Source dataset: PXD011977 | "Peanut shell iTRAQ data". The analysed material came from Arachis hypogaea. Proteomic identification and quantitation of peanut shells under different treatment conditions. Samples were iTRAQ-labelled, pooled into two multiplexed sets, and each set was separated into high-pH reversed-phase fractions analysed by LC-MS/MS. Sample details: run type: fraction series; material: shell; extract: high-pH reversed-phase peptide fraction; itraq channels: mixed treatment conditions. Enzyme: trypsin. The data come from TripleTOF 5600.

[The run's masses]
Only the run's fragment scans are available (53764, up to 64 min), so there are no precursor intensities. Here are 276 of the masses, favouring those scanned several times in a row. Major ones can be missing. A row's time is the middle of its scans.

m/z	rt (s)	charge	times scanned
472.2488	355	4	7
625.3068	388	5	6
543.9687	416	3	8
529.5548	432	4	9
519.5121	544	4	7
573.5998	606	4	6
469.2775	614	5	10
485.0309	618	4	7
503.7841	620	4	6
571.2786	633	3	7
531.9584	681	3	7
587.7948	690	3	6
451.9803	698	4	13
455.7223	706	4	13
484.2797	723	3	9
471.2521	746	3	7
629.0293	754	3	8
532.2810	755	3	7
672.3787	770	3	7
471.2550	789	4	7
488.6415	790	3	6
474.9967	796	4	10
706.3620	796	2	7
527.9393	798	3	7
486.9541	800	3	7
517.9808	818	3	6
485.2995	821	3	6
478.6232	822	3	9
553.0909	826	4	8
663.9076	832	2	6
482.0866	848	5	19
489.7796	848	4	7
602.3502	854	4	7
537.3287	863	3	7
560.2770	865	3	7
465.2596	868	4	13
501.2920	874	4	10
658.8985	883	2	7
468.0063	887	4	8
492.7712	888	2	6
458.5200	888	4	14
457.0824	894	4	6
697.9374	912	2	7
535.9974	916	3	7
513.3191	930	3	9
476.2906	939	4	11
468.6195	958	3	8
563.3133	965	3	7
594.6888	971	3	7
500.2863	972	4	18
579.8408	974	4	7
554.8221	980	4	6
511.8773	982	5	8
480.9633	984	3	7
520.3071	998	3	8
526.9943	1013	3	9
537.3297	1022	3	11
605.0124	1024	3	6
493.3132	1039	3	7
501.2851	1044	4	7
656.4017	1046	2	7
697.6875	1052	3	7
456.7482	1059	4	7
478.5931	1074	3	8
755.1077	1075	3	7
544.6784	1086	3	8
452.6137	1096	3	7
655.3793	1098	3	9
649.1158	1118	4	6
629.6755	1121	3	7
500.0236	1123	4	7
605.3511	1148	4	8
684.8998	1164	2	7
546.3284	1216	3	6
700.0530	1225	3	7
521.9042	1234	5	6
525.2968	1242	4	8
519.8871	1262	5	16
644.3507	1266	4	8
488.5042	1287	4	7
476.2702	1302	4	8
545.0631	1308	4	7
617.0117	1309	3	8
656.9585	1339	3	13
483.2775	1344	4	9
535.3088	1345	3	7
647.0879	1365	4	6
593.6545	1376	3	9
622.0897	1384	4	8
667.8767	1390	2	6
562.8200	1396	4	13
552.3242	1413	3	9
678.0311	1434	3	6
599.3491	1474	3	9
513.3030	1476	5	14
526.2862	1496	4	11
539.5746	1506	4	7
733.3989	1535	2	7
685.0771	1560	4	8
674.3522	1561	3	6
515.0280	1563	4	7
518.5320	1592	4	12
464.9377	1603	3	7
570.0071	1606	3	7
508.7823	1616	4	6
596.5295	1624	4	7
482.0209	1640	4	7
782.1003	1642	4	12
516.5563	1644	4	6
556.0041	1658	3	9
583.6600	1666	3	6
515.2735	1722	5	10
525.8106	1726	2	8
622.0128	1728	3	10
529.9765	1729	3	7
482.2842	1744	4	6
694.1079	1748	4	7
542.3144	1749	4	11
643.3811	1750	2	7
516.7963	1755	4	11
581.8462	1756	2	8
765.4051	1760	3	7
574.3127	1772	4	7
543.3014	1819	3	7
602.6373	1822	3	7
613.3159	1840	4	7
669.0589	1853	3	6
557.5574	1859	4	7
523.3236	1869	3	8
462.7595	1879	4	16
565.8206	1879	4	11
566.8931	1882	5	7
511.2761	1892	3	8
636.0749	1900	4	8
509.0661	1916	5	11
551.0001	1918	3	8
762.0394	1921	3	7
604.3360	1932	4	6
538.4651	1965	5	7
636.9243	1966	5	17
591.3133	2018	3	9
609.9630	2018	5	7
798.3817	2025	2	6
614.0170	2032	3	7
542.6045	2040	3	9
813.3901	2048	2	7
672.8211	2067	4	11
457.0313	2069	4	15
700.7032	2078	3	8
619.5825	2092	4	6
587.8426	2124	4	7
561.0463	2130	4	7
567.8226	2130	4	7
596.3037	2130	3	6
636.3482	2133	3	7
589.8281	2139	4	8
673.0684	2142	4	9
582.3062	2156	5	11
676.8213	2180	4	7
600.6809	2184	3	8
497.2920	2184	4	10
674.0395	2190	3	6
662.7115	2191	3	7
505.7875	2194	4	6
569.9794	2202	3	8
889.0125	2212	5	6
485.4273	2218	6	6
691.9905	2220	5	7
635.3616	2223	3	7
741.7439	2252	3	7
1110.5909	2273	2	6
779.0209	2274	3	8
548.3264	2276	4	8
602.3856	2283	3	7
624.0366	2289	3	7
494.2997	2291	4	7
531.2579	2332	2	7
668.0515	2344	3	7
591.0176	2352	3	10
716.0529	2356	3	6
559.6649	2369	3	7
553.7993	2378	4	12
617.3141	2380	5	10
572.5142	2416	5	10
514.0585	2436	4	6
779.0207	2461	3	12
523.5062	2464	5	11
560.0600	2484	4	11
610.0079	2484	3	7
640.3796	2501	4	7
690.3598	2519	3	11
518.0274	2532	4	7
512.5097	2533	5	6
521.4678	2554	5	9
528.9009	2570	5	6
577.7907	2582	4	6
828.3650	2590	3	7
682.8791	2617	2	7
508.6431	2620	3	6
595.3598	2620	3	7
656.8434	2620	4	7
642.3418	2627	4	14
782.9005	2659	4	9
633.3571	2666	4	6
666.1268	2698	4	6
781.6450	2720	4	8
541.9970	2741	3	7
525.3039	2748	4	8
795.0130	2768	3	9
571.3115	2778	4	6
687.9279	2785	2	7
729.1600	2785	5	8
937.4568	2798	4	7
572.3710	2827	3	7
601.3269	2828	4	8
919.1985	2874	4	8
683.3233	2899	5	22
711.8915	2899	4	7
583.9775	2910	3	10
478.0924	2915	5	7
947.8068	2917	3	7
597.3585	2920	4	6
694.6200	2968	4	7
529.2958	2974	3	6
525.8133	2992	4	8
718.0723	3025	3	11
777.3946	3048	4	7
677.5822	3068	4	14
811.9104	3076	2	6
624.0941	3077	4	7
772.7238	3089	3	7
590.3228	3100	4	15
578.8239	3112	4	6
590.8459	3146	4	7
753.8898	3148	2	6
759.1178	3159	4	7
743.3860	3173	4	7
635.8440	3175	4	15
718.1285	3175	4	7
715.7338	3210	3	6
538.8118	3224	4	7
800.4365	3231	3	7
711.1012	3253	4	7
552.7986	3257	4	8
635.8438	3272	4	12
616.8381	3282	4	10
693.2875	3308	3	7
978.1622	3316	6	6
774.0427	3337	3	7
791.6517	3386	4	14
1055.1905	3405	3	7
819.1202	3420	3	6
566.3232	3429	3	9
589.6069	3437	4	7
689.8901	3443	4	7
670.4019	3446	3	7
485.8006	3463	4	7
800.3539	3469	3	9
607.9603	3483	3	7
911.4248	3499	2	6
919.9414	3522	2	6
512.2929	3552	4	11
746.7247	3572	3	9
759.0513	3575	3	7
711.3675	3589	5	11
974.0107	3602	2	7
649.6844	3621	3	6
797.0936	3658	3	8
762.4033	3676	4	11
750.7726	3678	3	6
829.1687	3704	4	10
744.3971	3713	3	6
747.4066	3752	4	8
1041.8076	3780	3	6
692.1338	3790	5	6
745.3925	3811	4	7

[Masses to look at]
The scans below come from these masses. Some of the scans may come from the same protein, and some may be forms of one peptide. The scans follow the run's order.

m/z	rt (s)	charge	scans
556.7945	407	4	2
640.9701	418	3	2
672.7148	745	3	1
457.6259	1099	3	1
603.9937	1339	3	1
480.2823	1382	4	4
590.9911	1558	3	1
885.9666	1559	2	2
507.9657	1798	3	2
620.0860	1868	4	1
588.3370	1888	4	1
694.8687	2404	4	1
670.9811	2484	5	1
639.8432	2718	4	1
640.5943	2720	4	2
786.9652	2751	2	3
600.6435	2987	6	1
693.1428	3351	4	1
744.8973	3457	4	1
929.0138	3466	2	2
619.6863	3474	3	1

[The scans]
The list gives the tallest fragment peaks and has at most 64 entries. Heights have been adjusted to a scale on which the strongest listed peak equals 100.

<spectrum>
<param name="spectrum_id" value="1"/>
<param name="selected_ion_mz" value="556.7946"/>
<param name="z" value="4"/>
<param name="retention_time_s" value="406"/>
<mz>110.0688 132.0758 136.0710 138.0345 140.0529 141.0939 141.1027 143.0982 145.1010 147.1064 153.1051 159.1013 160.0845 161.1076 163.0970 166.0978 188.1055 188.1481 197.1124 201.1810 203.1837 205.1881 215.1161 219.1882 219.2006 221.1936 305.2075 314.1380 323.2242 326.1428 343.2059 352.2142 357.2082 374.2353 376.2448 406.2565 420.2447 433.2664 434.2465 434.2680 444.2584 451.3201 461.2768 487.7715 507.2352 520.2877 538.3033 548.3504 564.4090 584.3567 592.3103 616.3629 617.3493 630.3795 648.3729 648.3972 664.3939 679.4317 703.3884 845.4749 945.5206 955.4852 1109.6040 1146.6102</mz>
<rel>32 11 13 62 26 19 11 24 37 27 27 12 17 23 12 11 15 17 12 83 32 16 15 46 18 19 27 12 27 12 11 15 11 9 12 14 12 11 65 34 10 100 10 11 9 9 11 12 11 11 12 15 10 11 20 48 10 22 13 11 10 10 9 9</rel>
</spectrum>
Interpreted peaks: no ion series assigned
Proposed peptide: no peptide assigned

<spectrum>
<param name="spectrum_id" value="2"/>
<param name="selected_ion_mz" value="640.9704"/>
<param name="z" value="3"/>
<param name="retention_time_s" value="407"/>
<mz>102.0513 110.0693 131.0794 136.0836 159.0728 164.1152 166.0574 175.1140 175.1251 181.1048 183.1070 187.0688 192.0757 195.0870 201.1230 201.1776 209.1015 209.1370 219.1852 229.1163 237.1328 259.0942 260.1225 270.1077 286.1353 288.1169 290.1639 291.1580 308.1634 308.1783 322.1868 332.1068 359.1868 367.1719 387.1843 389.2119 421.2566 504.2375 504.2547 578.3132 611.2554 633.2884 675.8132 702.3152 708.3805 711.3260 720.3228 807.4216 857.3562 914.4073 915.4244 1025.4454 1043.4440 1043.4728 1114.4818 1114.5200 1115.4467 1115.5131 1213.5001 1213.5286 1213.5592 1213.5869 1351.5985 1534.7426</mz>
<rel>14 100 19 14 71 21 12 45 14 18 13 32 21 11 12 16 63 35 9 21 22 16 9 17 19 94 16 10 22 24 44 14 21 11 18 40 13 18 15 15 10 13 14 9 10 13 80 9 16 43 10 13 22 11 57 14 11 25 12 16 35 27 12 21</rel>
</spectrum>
Interpreted peaks: 389.21 is y3 +VDR | 504.24 is y4 +D | 633.29 is y5 +E | 720.32 is y6 +S | 914.41 is y8 +GH | 1043.44 is y9 +E | 1114.48 is y10 +A | 1213.56 is y11 +V | 675.81 is y12++ +H | 711.33 is y13++ +A | 1534.74 is y14 +I | 288.12 is b3 +TGE | 387.18 is b4 +V | 708.38 is b7 +IAH | 807.42 is b8 +V | 504.25 is b10++ +AE | 702.32 is y6-H2O | 1025.45 is y9-H2O | 270.11 is b3-H2O | 131.08 is a2 | 260.12 is a3 | 195.09 is GH internal | 322.19 is IAH internal | 421.26 is VIAH internal | 110.07 is immonium H
Proposed peptide: TGEVIAHVAEGHSEDVDR
Match confidence: 0.99
From: aldehyde dehydrogenase (NAD(+)) (Ahy_A03g011066, A0A445DPK7)

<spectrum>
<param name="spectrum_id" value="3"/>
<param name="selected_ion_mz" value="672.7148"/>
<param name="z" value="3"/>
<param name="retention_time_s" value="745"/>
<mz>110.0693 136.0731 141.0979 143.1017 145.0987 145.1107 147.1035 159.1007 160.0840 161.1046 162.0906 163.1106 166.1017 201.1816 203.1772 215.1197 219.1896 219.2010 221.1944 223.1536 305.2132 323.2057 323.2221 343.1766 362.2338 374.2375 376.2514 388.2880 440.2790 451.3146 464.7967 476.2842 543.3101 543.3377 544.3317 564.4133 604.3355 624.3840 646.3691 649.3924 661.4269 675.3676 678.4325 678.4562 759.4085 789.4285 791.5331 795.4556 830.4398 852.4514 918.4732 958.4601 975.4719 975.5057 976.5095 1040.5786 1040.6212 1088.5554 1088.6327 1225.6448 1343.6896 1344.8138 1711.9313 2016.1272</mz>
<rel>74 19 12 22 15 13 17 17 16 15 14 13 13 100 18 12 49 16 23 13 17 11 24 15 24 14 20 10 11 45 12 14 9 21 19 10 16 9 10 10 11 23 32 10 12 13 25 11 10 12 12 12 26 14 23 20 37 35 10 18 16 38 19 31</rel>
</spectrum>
Interpreted peaks: 451.31 is y1 +K[+304.2054] | 564.41 is y2 +L | 678.46 is y3 +N | 791.53 is y4 +I | 464.80 is y5++ +H | 362.23 is b1 +[+304.2054]-G | 476.28 is b2 +N | 604.34 is b3 +Q | 675.37 is b4 +A | 789.43 is b5 +N | 918.47 is b6 +E | 975.47 is b7 +G | 1088.56 is b8 +I | 1225.64 is b9 +H | 661.43 is y3-NH3 | 958.46 is b7-NH3 | 110.07 is immonium H | 305.21 is intact tag
Proposed peptide: [+304.2054]-GNQANEGIHINLK[+304.2054]
Match confidence: 0.99
From: Carboxypeptidase (Ahy_A02g007846, A0A445EDI6)

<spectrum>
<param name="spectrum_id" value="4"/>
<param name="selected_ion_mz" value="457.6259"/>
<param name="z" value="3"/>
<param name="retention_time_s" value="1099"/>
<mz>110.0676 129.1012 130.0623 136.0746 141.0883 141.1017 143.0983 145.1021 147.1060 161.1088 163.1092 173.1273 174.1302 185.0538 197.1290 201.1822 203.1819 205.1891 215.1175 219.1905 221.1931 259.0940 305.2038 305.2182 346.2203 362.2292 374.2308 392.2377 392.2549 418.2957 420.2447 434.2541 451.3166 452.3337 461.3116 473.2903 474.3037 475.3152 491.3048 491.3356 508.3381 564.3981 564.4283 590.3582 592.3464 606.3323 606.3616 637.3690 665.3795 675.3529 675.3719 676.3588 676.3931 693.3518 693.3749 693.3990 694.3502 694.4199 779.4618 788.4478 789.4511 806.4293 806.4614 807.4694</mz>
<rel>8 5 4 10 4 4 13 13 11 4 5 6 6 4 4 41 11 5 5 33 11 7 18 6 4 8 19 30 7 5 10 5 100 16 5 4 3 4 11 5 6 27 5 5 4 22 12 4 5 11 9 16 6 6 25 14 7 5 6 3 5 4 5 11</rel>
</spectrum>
Interpreted peaks: 451.32 is y1 +K[+304.2054] | 564.40 is y2 +L | 418.30 is b1 +[+304.2054]-I | 475.32 is b2 +G | 606.36 is b3 +M | 693.40 is b4 +S | 806.46 is b5 +I | 675.37 is b4-H2O | 807.47 is b5 iso1
Proposed peptide: [+304.2054]-IGMSILK[+304.2054] with an M+1 precursor
Match confidence: 0.95
From: Nuclear matrix constituent protein 1-like protein (Ahy_A04g017346, A0A445DAS1)

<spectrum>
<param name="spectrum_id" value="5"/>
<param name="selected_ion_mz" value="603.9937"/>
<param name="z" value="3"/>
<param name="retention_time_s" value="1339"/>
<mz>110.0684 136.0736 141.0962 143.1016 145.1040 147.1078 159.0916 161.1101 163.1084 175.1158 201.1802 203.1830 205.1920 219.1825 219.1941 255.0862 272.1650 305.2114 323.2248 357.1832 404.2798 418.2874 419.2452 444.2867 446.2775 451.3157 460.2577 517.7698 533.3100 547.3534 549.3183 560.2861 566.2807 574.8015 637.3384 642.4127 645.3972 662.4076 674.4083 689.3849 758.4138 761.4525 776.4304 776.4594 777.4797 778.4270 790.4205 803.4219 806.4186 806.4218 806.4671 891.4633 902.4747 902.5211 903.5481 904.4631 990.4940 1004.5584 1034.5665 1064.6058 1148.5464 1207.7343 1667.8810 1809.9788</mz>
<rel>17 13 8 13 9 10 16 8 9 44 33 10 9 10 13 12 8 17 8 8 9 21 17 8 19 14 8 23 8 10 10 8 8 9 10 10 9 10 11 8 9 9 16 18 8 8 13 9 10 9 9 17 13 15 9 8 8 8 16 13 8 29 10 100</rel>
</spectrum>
Interpreted peaks: 175.12 is y1 +R | 549.32 is y4 +NFL | 662.41 is y5 +I | 776.43 is y6 +N | 891.46 is y7 +N[+0.9840] | 1004.56 is y8 +L | 806.42 is b4 | 460.26 is b5++ +L | 517.77 is b6++ +N[+0.9840] | 574.80 is b7++ +N | 902.47 is b5-NH3 | 566.28 is b7-NH3++ | 778.43 is a4 | 305.21 is intact tag
Proposed peptide: [+304.2054]-RESELN[+0.9840]NINFLR
Match confidence: 0.99
From: Nuclear matrix constituent protein 1-like protein (Ahy_A04g017346, A0A445DAS1)

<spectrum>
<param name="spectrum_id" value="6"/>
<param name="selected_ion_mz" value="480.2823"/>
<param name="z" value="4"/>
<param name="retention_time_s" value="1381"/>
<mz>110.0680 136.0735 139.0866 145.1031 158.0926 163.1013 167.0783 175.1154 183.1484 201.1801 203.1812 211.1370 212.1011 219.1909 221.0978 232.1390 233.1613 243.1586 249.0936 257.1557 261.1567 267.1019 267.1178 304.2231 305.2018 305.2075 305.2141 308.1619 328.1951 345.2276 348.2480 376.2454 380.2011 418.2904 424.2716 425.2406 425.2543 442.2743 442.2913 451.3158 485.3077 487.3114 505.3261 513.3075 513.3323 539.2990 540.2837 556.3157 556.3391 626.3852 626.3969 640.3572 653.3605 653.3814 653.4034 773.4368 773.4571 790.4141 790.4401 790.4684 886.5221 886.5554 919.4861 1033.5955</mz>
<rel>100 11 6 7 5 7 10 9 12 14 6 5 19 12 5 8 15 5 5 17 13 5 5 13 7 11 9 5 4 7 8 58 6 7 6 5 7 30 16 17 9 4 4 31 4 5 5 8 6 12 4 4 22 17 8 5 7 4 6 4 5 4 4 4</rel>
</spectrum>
Interpreted peaks: 232.14 is y2 +GR | 345.23 is y3 +I | 442.27 is y4 +P | 556.32 is y5 +N | 653.38 is y6 +P | 790.44 is y7 +H | 919.49 is y8 +E | 376.25 is b1 +[+304.2054]-A | 513.31 is b2 +H | 257.16 is b2++ | 626.40 is b3 +I | 773.46 is b4 +F | 886.56 is b5 +L | 158.09 is y1-NH3 | 328.20 is y3-NH3 | 425.25 is y4-NH3 | 539.30 is y5-NH3 | 348.25 is a1 | 485.31 is a2 | 305.21 is intact tag
Proposed peptide: [+304.2054]-AHIFLLEHPNPIGR
Match confidence: 0.99
From: NAD-dependent epimerase/dehydratase domain-containing protein (Ahy_B08g089769, A0A444XYR4)

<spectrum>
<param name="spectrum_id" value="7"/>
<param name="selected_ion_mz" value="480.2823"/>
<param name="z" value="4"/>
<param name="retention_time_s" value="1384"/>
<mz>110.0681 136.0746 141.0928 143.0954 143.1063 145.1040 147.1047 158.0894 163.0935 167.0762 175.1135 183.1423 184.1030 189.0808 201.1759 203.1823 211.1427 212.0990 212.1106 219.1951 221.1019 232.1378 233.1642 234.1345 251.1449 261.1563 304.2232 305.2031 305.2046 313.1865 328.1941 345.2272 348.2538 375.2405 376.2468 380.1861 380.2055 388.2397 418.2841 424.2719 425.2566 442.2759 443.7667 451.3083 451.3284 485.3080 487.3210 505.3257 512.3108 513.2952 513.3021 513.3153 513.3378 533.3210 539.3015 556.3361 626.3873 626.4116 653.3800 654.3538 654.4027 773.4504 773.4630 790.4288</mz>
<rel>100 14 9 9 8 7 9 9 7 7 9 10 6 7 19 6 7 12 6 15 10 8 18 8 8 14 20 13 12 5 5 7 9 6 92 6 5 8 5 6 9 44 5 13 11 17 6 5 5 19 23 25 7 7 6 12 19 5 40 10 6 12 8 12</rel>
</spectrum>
The same precursor as scan 6 and at about the same time. The peaks in common include that scan's b2, b3, b4, y2, y3, y4, y6 and y7.
Interpreted peaks: 232.14 is y2 +GR | 345.23 is y3 +I | 442.28 is y4 +P | 653.38 is y6 +PN | 790.43 is y7 +H | 376.25 is b1 +[+304.2054]-A | 513.30 is b2 +H | 626.39 is b3 +I | 773.46 is b4 +F | 158.09 is y1-NH3 | 328.19 is y3-NH3 | 425.26 is y4-NH3 | 539.30 is y5-NH3 | 348.25 is a1 | 485.31 is a2
Proposed peptide: [+304.2054]-AHIFLLEHPNPIGR
Match confidence: 0.99
From: NAD-dependent epimerase/dehydratase domain-containing protein (Ahy_B08g089769, A0A444XYR4)

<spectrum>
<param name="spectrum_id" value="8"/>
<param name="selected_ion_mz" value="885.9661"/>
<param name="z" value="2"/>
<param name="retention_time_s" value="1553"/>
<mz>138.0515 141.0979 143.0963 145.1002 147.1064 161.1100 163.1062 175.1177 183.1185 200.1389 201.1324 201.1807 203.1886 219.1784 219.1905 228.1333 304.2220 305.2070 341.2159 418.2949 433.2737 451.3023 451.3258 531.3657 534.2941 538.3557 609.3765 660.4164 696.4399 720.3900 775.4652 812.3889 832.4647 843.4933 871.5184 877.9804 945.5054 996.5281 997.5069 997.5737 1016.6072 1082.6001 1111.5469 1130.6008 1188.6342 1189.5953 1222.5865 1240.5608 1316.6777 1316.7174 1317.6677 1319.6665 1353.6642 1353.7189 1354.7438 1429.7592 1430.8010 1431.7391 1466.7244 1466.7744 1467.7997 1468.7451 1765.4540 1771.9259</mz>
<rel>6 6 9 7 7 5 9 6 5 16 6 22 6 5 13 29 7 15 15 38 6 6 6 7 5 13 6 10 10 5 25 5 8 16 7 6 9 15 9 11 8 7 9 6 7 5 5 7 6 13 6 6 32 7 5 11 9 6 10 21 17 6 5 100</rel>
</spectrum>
Interpreted peaks: 175.12 is y1 +R | 996.53 is y9 | 1111.55 is y10 +D | 1240.56 is y11 +E | 1353.66 is y12 +L | 418.29 is b1 +[+304.2054]-L | 660.42 is b3 +LE | 775.47 is b4 +D | 832.46 is b5 +G | 1222.59 is y11-H2O
Proposed peptide: [+304.2054]-LLEDGYSVNTTVR
Match confidence: 0.98
From: NAD-dependent epimerase/dehydratase domain-containing protein (Ahy_B08g089769, A0A444XYR4)

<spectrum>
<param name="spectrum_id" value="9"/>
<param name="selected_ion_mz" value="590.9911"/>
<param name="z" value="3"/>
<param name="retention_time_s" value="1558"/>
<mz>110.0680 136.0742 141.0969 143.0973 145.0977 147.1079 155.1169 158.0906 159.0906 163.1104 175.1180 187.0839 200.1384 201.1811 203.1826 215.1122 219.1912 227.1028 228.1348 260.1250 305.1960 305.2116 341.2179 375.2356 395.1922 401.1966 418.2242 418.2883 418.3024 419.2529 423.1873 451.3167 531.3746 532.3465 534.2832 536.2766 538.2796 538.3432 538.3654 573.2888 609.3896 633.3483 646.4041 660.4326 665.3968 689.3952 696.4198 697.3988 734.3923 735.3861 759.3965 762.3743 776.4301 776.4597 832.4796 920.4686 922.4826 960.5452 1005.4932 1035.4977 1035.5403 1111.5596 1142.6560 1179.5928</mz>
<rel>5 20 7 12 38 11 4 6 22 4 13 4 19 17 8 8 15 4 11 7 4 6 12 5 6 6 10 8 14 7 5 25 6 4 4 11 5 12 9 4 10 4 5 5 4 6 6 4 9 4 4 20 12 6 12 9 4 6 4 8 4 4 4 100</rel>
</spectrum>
Same neutral mass as scan 8, in a different charge state and at about the same time. Shared peaks include that scan's b1, b5, y1 and y10.
Interpreted peaks: 175.12 is y1 +R | 375.24 is y3 +TV | 689.40 is y6 +VNT | 776.43 is y7 +S | 1111.56 is y10 +DGY | 418.30 is b1 +[+304.2054]-L | 531.37 is b2 +L | 660.43 is b3 +E | 832.48 is b5 +DG | 158.09 is y1-NH3 | 573.29 is y5-NH3 | 759.40 is y7-NH3 | 922.48 is y8-NH3 | 136.07 is immonium Y | 305.21 is intact tag
Proposed peptide: [+304.2054]-LLEDGYSVNTTVR
Match confidence: 0.99
From: NAD-dependent epimerase/dehydratase domain-containing protein (Ahy_B08g089769, A0A444XYR4)

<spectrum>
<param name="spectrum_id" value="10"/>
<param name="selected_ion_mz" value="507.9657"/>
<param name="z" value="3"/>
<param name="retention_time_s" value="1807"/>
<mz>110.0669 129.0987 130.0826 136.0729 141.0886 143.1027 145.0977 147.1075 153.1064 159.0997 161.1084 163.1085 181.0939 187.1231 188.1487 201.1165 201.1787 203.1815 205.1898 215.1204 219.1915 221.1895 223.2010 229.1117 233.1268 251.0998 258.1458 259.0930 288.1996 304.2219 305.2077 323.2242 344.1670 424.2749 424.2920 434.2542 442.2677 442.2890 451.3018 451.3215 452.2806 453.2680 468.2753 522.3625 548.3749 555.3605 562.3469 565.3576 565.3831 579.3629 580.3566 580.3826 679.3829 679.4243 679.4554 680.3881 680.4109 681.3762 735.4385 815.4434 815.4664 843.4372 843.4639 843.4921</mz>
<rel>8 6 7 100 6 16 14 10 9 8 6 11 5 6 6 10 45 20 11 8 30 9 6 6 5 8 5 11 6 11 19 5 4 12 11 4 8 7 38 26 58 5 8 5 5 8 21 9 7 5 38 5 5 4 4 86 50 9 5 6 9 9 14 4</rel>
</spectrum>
Interpreted peaks: 451.32 is y1 +K[+304.2054] | 580.36 is y2 +E | 679.42 is y3 +V | 452.28 is b1 +[+304.2054]-F | 565.36 is b2 +I | 680.39 is b3 +D | 843.46 is b4 +Y | 562.35 is y2-H2O | 424.29 is a1 | 136.07 is immonium Y
Proposed peptide: [+304.2054]-FIDYVEK[+304.2054]
Match confidence: 0.99
From: Nuclear matrix constituent protein 1-like protein (Ahy_A04g017346, A0A445DAS1)

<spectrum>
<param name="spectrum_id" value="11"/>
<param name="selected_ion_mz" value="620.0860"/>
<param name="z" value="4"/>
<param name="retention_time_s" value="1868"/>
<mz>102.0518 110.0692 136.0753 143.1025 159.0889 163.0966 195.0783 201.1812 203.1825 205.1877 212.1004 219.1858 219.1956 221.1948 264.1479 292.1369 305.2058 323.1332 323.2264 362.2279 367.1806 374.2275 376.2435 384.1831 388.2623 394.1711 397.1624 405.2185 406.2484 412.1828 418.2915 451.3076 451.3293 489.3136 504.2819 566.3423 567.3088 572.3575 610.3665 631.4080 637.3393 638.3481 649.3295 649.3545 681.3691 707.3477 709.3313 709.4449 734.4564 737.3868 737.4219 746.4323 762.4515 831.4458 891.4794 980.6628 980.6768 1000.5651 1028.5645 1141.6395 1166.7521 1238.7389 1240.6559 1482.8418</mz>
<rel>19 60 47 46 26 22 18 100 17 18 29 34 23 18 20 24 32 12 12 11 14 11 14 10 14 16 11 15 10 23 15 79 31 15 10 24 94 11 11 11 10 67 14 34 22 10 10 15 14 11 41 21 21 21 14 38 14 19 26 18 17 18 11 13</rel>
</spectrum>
Interpreted peaks: 566.34 is y2 +DK[+304.2054] | 681.37 is y3 +D | 567.31 is b2 +[+304.2054]-FN[+0.9840] | 638.35 is b3 +A | 737.42 is b4 +V | 891.48 is b6 +PG | 1028.56 is b7 +H | 1141.64 is b8 +I | 1482.84 is b11 +LID | 110.07 is immonium H
Proposed peptide: [+304.2054]-FN[+0.9840]AVPGHILIDQGEDDK[+304.2054]
Match confidence: 0.98
From: S-formylglutathione hydrolase (Ahy_B06g080291, A0A444YHT0)

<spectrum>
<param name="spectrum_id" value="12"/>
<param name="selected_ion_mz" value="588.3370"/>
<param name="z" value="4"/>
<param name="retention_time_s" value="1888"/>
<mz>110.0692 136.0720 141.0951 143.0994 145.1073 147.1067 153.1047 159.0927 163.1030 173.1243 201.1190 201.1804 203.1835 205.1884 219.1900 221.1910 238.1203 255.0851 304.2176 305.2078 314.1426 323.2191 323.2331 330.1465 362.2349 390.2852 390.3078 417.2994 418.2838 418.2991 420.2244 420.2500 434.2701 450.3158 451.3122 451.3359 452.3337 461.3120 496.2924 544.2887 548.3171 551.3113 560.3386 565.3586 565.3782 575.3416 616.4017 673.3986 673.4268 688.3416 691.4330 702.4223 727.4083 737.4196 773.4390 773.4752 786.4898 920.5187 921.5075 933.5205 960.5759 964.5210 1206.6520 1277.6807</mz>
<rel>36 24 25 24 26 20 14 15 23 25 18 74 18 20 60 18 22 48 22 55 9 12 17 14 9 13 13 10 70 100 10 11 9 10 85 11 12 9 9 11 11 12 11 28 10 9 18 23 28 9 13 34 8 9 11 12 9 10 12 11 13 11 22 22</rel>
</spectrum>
Interpreted peaks: 451.31 is y1 +K[+304.2054] | 565.36 is y2 +N | 702.42 is y3 +H | 920.52 is y5 +FA | 496.29 is y6++ +A | 1206.65 is y9 +GAS | 1277.68 is y10 +A | 418.30 is b1 +[+304.2054]-I | 616.40 is b3 +PT | 673.43 is b4 +G | 786.49 is b5 +L | 960.58 is b7 +SS | 390.31 is a1 | 110.07 is immonium H
Proposed peptide: [+304.2054]-IPTGLSSIAGASAFAHNK[+304.2054]
Match confidence: 0.99
From: Leucine-rich repeat-containing N-terminal plant-type domain-containing protein (Ahy_B03g062142, A0A444ZT36)

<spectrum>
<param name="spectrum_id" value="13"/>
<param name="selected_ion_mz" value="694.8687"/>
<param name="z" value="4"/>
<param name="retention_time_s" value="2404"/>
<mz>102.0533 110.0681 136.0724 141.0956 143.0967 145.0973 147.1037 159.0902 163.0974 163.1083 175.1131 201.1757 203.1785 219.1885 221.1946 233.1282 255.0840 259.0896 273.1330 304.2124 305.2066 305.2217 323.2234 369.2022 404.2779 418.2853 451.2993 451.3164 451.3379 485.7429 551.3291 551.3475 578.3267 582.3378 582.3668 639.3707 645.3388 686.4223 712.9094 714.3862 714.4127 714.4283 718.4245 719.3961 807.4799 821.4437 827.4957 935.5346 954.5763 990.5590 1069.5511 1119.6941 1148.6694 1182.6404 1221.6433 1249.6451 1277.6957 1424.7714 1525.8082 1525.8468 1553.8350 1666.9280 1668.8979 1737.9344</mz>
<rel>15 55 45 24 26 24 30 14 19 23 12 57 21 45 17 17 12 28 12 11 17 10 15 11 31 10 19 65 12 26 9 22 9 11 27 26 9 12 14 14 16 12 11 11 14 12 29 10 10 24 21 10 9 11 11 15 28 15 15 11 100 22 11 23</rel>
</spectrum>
Interpreted peaks: 451.32 is y1 +K[+304.2054] | 582.37 is y2 +M | 1148.67 is b7 | 1277.70 is b8 +E | 639.37 is b8++ | 1424.77 is b9 +F | 712.91 is b9++ | 1553.84 is b10 +E | 1666.93 is b11 +I | 1737.93 is b12 +A | 821.44 is b4-H2O
Proposed peptide: [+304.2054]-YTNRPIVEFEIAAEEQMK[+304.2054]
Match confidence: 0.90
From: Uric acid degradation bifunctional protein TTL (DS421_19g643820, A0A6B9V524)

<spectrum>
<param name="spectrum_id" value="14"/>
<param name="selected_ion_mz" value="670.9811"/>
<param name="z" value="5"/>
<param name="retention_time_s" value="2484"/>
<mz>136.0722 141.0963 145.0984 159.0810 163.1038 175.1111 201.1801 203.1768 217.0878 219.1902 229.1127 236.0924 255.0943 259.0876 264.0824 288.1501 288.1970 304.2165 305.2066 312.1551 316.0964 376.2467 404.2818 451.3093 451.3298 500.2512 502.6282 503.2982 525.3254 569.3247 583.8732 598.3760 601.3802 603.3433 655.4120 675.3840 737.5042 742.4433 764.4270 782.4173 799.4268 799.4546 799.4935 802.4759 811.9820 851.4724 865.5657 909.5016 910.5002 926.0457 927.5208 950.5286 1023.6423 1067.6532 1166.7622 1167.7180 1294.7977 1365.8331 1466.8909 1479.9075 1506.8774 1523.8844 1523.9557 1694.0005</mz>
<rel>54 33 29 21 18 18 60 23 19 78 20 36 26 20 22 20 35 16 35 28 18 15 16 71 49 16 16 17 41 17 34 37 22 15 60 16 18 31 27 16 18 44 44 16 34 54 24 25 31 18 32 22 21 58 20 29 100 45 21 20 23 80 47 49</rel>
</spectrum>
Interpreted peaks: 451.31 is y1 +K[+304.2054] | 598.38 is y2 +F | 655.41 is y3 +G | 742.44 is y4 +S | 799.45 is y5 +G | 927.52 is y6 +Q | 737.50 is b1 +[+304.2054]-K[+304.2054] | 865.57 is b2 +Q | 1067.65 is b4 +TT | 583.87 is b5++ +V | 1294.80 is b6 +Q | 1365.83 is b7 +A | 1466.89 is b8 +T | 1523.88 is b9 +G | 811.98 is b10++ +V | 1694.00 is b11 +A | 909.50 is y6-H2O | 910.50 is y6-NH3 | 525.33 is b4-H2O++ | 1506.88 is b9-NH3
Proposed peptide: [+304.2054]-K[+304.2054]QTTVQATGVASSLVETIQGSGFK[+304.2054] with an M+1 precursor
Match confidence: 0.90
From: Uncharacterized protein (Ahy_A05g022469, A0A445D0U1)

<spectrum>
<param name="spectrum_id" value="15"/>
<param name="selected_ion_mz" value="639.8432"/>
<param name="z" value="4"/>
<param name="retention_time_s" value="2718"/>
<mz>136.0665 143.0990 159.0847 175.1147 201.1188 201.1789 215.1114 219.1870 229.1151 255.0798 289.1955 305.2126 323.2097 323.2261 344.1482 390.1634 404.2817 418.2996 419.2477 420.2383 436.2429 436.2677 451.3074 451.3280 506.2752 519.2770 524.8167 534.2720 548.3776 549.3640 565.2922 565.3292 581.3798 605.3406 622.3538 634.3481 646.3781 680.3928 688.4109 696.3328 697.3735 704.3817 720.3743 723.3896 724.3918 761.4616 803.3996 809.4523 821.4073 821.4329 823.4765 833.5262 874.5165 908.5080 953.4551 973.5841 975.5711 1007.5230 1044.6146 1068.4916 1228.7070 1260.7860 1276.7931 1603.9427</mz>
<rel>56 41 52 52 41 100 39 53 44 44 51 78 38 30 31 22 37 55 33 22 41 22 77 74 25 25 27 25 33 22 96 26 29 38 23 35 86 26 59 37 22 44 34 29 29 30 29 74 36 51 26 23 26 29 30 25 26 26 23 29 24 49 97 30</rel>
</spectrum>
Interpreted peaks: 524.82 is y6++ | 1260.79 is y8 +VL | 688.41 is y9++ +D | 565.29 is b2 +[+304.2054]-ME | 696.33 is b3 +M | 305.21 is intact tag
Proposed peptide: [+304.2054]-MEMQEDIDVLVDLNRK[+304.2054]
Match confidence: 0.90
From: Nuclear matrix constituent protein 1-like protein (Ahy_A04g017346, A0A445DAS1)

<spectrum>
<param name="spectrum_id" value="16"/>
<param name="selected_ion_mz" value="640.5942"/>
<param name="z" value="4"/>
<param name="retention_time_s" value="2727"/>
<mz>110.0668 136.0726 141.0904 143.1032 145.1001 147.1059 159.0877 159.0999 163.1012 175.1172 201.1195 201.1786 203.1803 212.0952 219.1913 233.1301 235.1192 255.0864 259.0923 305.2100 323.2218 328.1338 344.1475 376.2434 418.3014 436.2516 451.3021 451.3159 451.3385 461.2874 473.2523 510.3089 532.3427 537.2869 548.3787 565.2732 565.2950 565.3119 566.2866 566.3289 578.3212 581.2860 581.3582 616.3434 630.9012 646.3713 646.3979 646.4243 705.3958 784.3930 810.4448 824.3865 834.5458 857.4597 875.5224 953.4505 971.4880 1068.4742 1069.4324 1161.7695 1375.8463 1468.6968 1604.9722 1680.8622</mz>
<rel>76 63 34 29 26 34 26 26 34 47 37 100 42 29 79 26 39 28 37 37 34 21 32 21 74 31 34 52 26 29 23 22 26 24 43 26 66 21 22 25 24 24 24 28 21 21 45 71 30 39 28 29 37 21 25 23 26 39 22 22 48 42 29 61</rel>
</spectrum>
Interpreted peaks: 451.32 is y1 +K[+304.2054] | 834.55 is y4 +LNR | 581.36 is y7++ +LVD | 630.90 is y8++ +V | 1375.85 is y9 +D | 578.32 is y12+++ +EDI | 436.25 is b1 +[+304.2054]-M | 565.30 is b2 +E | 824.39 is b4 +MQ | 953.45 is b5 +E | 1068.47 is b6 +D | 305.21 is intact tag
Proposed peptide: [+304.2054]-MEMQEDIDVLVDLNRK[+304.2054] with an M+3 precursor
Match confidence: 0.99
From: Nuclear matrix constituent protein 1-like protein (Ahy_A04g017346, A0A445DAS1)

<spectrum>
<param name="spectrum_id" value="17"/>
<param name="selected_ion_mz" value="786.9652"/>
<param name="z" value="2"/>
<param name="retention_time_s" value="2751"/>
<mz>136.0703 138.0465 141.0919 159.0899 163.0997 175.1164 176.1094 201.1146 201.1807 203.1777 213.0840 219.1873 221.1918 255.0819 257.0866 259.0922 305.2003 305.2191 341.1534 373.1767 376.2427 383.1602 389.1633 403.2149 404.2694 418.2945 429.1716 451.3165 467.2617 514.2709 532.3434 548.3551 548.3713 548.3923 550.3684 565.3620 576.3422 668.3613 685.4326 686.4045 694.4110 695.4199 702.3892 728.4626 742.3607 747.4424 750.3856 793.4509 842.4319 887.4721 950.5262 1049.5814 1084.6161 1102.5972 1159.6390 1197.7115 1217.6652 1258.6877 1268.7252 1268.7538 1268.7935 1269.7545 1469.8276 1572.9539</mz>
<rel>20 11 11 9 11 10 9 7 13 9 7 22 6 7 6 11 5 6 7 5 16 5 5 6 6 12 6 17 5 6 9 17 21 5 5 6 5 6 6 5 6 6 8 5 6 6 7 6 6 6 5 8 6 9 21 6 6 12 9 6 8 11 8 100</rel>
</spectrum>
Interpreted peaks: 175.12 is y1 +R | 403.21 is y3 +PM | 728.46 is y6 +VIL | 1084.62 is y9 +NEL | 1197.71 is y10 +L | 376.24 is b1 +[+304.2054]-A | 1572.95 is precursor
Proposed peptide: [+304.2054]-ALNELVILPMR
Match confidence: 0.75
From: AAA+ ATPase domain-containing protein (Ahy_B03g067840, A0A445A7U7), if the peptide is right

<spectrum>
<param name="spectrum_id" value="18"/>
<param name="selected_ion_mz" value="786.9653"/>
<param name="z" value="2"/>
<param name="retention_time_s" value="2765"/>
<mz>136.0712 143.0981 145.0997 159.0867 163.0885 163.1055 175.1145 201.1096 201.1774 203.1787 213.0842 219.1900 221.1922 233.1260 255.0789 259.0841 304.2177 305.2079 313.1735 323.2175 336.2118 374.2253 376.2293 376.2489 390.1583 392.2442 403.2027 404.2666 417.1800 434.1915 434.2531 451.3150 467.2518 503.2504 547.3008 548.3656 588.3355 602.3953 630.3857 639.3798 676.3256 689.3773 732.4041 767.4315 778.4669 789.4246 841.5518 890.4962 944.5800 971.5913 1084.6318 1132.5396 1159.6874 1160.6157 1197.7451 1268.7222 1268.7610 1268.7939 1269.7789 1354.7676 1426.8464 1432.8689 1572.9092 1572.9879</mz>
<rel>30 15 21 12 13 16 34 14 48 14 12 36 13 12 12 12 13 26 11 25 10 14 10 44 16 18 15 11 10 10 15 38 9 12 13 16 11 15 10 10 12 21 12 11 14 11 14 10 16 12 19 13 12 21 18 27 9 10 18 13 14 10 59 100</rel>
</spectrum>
Interpreted peaks: 1084.63 is y9 | 376.25 is b1 +[+304.2054]-A | 944.58 is b6 | 778.47 is precursor-NH3++
Proposed peptide: [+304.2054]-ALNELVILPMR
Match confidence: 0.65
From: AAA+ ATPase domain-containing protein (Ahy_B03g067840, A0A445A7U7), if the peptide is right

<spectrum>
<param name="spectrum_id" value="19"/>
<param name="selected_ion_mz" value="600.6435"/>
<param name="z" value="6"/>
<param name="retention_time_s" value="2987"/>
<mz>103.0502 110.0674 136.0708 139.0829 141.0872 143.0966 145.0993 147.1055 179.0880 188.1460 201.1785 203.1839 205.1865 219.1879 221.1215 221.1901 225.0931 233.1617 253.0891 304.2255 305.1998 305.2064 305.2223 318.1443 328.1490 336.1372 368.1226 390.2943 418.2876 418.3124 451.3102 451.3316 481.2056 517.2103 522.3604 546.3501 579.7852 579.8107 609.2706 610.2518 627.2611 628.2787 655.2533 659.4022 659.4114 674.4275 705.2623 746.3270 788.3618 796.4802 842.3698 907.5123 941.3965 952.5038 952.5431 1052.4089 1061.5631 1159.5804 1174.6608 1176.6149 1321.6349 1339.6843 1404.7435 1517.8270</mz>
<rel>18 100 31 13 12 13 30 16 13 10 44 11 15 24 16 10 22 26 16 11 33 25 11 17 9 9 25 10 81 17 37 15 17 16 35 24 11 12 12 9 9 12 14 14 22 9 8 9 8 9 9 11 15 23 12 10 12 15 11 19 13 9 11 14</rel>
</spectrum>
Interpreted peaks: 451.31 is y1 +K[+304.2054] | 522.36 is y2 +A | 659.41 is y3 +H | 796.48 is y4 +H | 1174.66 is y7 +HIQ | 1404.74 is y9 +DD | 1517.83 is y10 +I | 546.35 is b2 +[+304.2054]-LQ | 674.43 is b4 +AG | 952.50 is b6 +YD | 1176.61 is b8 +HS | 1339.68 is b9 +Y | 907.51 is y5-NH3 | 1159.58 is b8-NH3 | 579.79 is b8-H2O++ | 1321.63 is b9-H2O | 390.29 is a1 | 368.12 is DDH internal | 481.21 is IDDH internal
Proposed peptide: [+304.2054]-LQAGYDHSYFFISTFIDDHIQHHAK[+304.2054]
Match confidence: 0.90
From: S-formylglutathione hydrolase (Ahy_B06g080291, A0A444YHT0)

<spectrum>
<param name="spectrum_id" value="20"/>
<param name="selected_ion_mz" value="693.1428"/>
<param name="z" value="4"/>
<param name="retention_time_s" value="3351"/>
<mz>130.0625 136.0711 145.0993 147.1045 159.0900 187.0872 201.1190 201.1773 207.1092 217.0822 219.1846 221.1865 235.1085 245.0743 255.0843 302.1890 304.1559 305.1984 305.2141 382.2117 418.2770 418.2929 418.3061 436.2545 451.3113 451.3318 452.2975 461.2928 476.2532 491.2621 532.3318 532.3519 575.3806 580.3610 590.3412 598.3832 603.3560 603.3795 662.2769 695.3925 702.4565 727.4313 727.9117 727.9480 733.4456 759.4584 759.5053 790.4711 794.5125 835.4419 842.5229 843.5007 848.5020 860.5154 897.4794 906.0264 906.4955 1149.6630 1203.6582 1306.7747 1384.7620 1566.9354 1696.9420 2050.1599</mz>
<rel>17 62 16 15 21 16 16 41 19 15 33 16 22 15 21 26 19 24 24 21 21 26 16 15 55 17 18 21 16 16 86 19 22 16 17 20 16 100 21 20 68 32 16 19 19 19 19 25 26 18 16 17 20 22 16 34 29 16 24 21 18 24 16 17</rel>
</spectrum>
Interpreted peaks: 451.31 is y1 +K[+304.2054] | 598.38 is y2 +F | 794.51 is y4 +PV | 1306.77 is y8 | 727.43 is y9++ +F | 1566.94 is y10 +I | 848.50 is y11++ +E | 418.29 is b1 +[+304.2054]-I | 532.33 is b2 +N | 603.38 is b3 +A | 702.46 is b4 +V | 759.46 is b5 +G | 860.52 is b6 +T | 1203.66 is b9 +VDE | 897.48 is y12-NH3++ | 2050.16 is y15-H2O | 843.50 is b6-NH3 | 575.38 is a3 | 452.30 is VRPV internal | 305.21 is intact tag
Proposed peptide: [+304.2054]-INAVGTVDEIFEQVRPVFK[+304.2054]
Match confidence: 0.99
From: UMP-CMP kinase (Ahy_A03g015905, A0A445E1R3)

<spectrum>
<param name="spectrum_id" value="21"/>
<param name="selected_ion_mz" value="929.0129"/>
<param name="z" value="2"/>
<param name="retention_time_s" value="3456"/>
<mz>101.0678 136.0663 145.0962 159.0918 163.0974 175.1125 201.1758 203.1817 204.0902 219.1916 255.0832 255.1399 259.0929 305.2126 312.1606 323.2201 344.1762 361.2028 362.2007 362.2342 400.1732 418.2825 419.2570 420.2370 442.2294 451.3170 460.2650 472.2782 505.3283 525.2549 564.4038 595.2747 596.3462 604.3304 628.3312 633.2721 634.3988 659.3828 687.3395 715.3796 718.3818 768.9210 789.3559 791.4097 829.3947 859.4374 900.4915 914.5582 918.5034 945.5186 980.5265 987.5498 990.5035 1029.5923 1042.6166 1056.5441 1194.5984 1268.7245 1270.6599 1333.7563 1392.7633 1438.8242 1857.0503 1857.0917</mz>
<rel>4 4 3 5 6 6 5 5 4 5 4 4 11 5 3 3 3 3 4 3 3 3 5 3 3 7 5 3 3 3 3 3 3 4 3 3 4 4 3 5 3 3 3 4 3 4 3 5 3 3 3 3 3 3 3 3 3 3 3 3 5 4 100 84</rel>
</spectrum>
Interpreted peaks: 361.20 is y2 +WR | 460.27 is y3 +V | 914.56 is y7 | 1029.59 is y8 +D | 1438.82 is y13 | 362.23 is b1 +[+304.2054]-G | 419.26 is b2 +G | 1042.62 is b9 | 344.18 is y2-NH3 | 159.09 is immonium W
Proposed peptide: [+304.2054]-GGPAAGIDVLLEVWR
Match confidence: 0.90
From: Uric acid degradation bifunctional protein TTL (DS421_19g643820, A0A6B9V524)

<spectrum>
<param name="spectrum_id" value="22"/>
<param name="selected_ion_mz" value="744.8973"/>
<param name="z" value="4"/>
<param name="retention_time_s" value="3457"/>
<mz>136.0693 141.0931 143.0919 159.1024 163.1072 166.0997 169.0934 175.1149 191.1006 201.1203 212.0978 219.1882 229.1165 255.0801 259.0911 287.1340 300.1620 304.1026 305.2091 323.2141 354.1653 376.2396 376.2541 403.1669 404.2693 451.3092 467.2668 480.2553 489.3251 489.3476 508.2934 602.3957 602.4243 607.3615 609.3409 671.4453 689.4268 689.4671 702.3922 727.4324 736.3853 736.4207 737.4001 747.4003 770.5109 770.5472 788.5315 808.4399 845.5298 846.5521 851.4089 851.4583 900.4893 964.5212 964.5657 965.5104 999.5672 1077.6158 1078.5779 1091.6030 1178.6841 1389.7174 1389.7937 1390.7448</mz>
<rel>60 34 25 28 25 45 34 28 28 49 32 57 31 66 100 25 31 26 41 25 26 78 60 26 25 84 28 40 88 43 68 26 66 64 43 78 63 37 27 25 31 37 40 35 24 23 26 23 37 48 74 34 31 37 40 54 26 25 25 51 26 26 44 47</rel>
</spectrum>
Interpreted peaks: 508.29 is y4 | 607.36 is y5 +V | 736.39 is y6 +E | 851.41 is y7 +D | 964.52 is y8 +L | 1389.72 is y12 | 376.25 is b1 +[+304.2054]-A | 489.33 is b2 +L | 602.42 is b3 +L | 788.53 is b5 +SV | 845.53 is b6 +G | 1091.60 is b8 +MD | 671.45 is b4-H2O | 770.51 is b5-H2O | 403.17 is VGMD internal
Proposed peptide: [+304.2054]-ALLSVGMDPATINPNTLLDEVYIGR
Match confidence: 0.99
From: Phosphoinositide phosphatase SAC9 (Ahy_A03g011431, A0A445DQQ3)

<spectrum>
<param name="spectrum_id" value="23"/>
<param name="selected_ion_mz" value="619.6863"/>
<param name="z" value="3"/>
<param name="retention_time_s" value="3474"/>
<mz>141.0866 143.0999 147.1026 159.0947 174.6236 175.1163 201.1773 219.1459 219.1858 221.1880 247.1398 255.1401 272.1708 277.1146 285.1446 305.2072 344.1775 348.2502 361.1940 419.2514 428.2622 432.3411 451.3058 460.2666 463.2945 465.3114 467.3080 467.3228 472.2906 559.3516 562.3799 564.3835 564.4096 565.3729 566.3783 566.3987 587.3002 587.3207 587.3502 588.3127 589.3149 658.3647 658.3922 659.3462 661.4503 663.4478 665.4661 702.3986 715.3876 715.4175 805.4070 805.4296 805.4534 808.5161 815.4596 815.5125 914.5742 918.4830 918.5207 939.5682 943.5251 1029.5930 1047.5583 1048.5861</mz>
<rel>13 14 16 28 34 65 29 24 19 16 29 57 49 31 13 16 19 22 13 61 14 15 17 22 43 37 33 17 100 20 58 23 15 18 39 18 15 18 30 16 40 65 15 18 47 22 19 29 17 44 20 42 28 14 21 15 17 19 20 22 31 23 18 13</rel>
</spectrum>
Same neutral mass as scan 21, at another charge and at about the same time. Shared peaks include scan 21's b2, y2, y3 and y8.
Interpreted peaks: 175.12 is y1 +R | 361.19 is y2 +W | 460.27 is y3 +V | 589.31 is y4 +E | 702.40 is y5 +L | 1029.59 is y8 +DVL | 419.25 is b2 +[+304.2054]-GG | 587.35 is b4 +PA | 658.39 is b5 +A | 715.42 is b6 +G | 943.53 is b8 +ID | 344.18 is y2-NH3 | 559.35 is a4 | 159.09 is immonium W
Proposed peptide: [+304.2054]-GGPAAGIDVLLEVWR
Match confidence: 0.99
From: Uric acid degradation bifunctional protein TTL (DS421_19g643820, A0A6B9V524)

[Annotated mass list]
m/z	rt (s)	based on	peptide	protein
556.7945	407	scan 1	not assigned	-
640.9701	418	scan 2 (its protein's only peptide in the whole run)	TGEVIAHVAEGHSEDVDR	aldehyde dehydrogenase (NAD(+)) (A0A445DPK7) (rests on one peptide)
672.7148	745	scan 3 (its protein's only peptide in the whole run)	[+304.2054]-GNQANEGIHINLK[+304.2054]	Carboxypeptidase (A0A445EDI6) (rests on one peptide)
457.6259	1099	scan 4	[+304.2054]-IGMSILK[+304.2054] with an M+1 precursor	Nuclear matrix constituent protein 1-like protein (A0A445DAS1)
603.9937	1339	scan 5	[+304.2054]-RESELN[+0.9840]NINFLR	Nuclear matrix constituent protein 1-like protein (A0A445DAS1)
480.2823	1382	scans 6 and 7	[+304.2054]-AHIFLLEHPNPIGR	NAD-dependent epimerase/dehydratase domain-containing protein (A0A444XYR4)
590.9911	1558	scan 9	[+304.2054]-LLEDGYSVNTTVR	NAD-dependent epimerase/dehydratase domain-containing protein (A0A444XYR4)
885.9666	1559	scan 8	[+304.2054]-LLEDGYSVNTTVR	NAD-dependent epimerase/dehydratase domain-containing protein (A0A444XYR4)
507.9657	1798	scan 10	[+304.2054]-FIDYVEK[+304.2054]	Nuclear matrix constituent protein 1-like protein (A0A445DAS1)
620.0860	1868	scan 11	[+304.2054]-FN[+0.9840]AVPGHILIDQGEDDK[+304.2054]	S-formylglutathione hydrolase (A0A444YHT0)
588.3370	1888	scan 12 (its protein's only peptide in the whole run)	[+304.2054]-IPTGLSSIAGASAFAHNK[+304.2054]	Leucine-rich repeat-containing N-terminal plant-type domain-containing protein (A0A444ZT36) (rests on one peptide)
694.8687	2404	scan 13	[+304.2054]-YTNRPIVEFEIAAEEQMK[+304.2054]	Uric acid degradation bifunctional protein TTL (A0A6B9V524)
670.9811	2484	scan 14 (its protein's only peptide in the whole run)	[+304.2054]-K[+304.2054]QTTVQATGVASSLVETIQGSGFK[+304.2054] with an M+1 precursor	Uncharacterized protein (A0A445D0U1) (rests on one peptide)
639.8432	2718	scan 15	[+304.2054]-MEMQEDIDVLVDLNRK[+304.2054]	Nuclear matrix constituent protein 1-like protein (A0A445DAS1)
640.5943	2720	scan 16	[+304.2054]-MEMQEDIDVLVDLNRK[+304.2054] with an M+3 precursor	Nuclear matrix constituent protein 1-like protein (A0A445DAS1)
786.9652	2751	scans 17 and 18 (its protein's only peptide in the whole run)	[+304.2054]-ALNELVILPMR (uncertain)	AAA+ ATPase domain-containing protein (A0A445A7U7), if the peptide is right (rests on one peptide)
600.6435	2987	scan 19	[+304.2054]-LQAGYDHSYFFISTFIDDHIQHHAK[+304.2054]	S-formylglutathione hydrolase (A0A444YHT0)
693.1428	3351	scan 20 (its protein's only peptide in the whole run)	[+304.2054]-INAVGTVDEIFEQVRPVFK[+304.2054]	UMP-CMP kinase (A0A445E1R3) (rests on one peptide)
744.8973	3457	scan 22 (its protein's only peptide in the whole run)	[+304.2054]-ALLSVGMDPATINPNTLLDEVYIGR	Phosphoinositide phosphatase SAC9 (A0A445DQQ3) (rests on one peptide)
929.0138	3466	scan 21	[+304.2054]-GGPAAGIDVLLEVWR	Uric acid degradation bifunctional protein TTL (A0A6B9V524)
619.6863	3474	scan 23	[+304.2054]-GGPAAGIDVLLEVWR	Uric acid degradation bifunctional protein TTL (A0A6B9V524)

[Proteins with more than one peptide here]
- Scans 4, 5, 10, 15 and 16: 4 peptides of Nuclear matrix constituent protein 1-like protein (Ahy_A04g017346, A0A445DAS1). These scans cover residues 648-659, 695-710, 725-731 and 1180-1186 of its 1190 residues.
- Scans 6, 7, 8 and 9: 2 peptides of NAD-dependent epimerase/dehydratase domain-containing protein (Ahy_B08g089769, A0A444XYR4). These scans cover residues 25-37 and 240-253 of its 331 residues.
- Scans 11 and 19: 2 peptides of S-formylglutathione hydrolase (Ahy_B06g080291, A0A444YHT0). These scans cover residues 526-542 and 568-592 of its 597 residues.
- Scans 13, 21 and 23: 2 peptides of Uric acid degradation bifunctional protein TTL (DS421_19g643820, A0A6B9V524). These scans cover residues 135-152 and 227-241 of its 336 residues.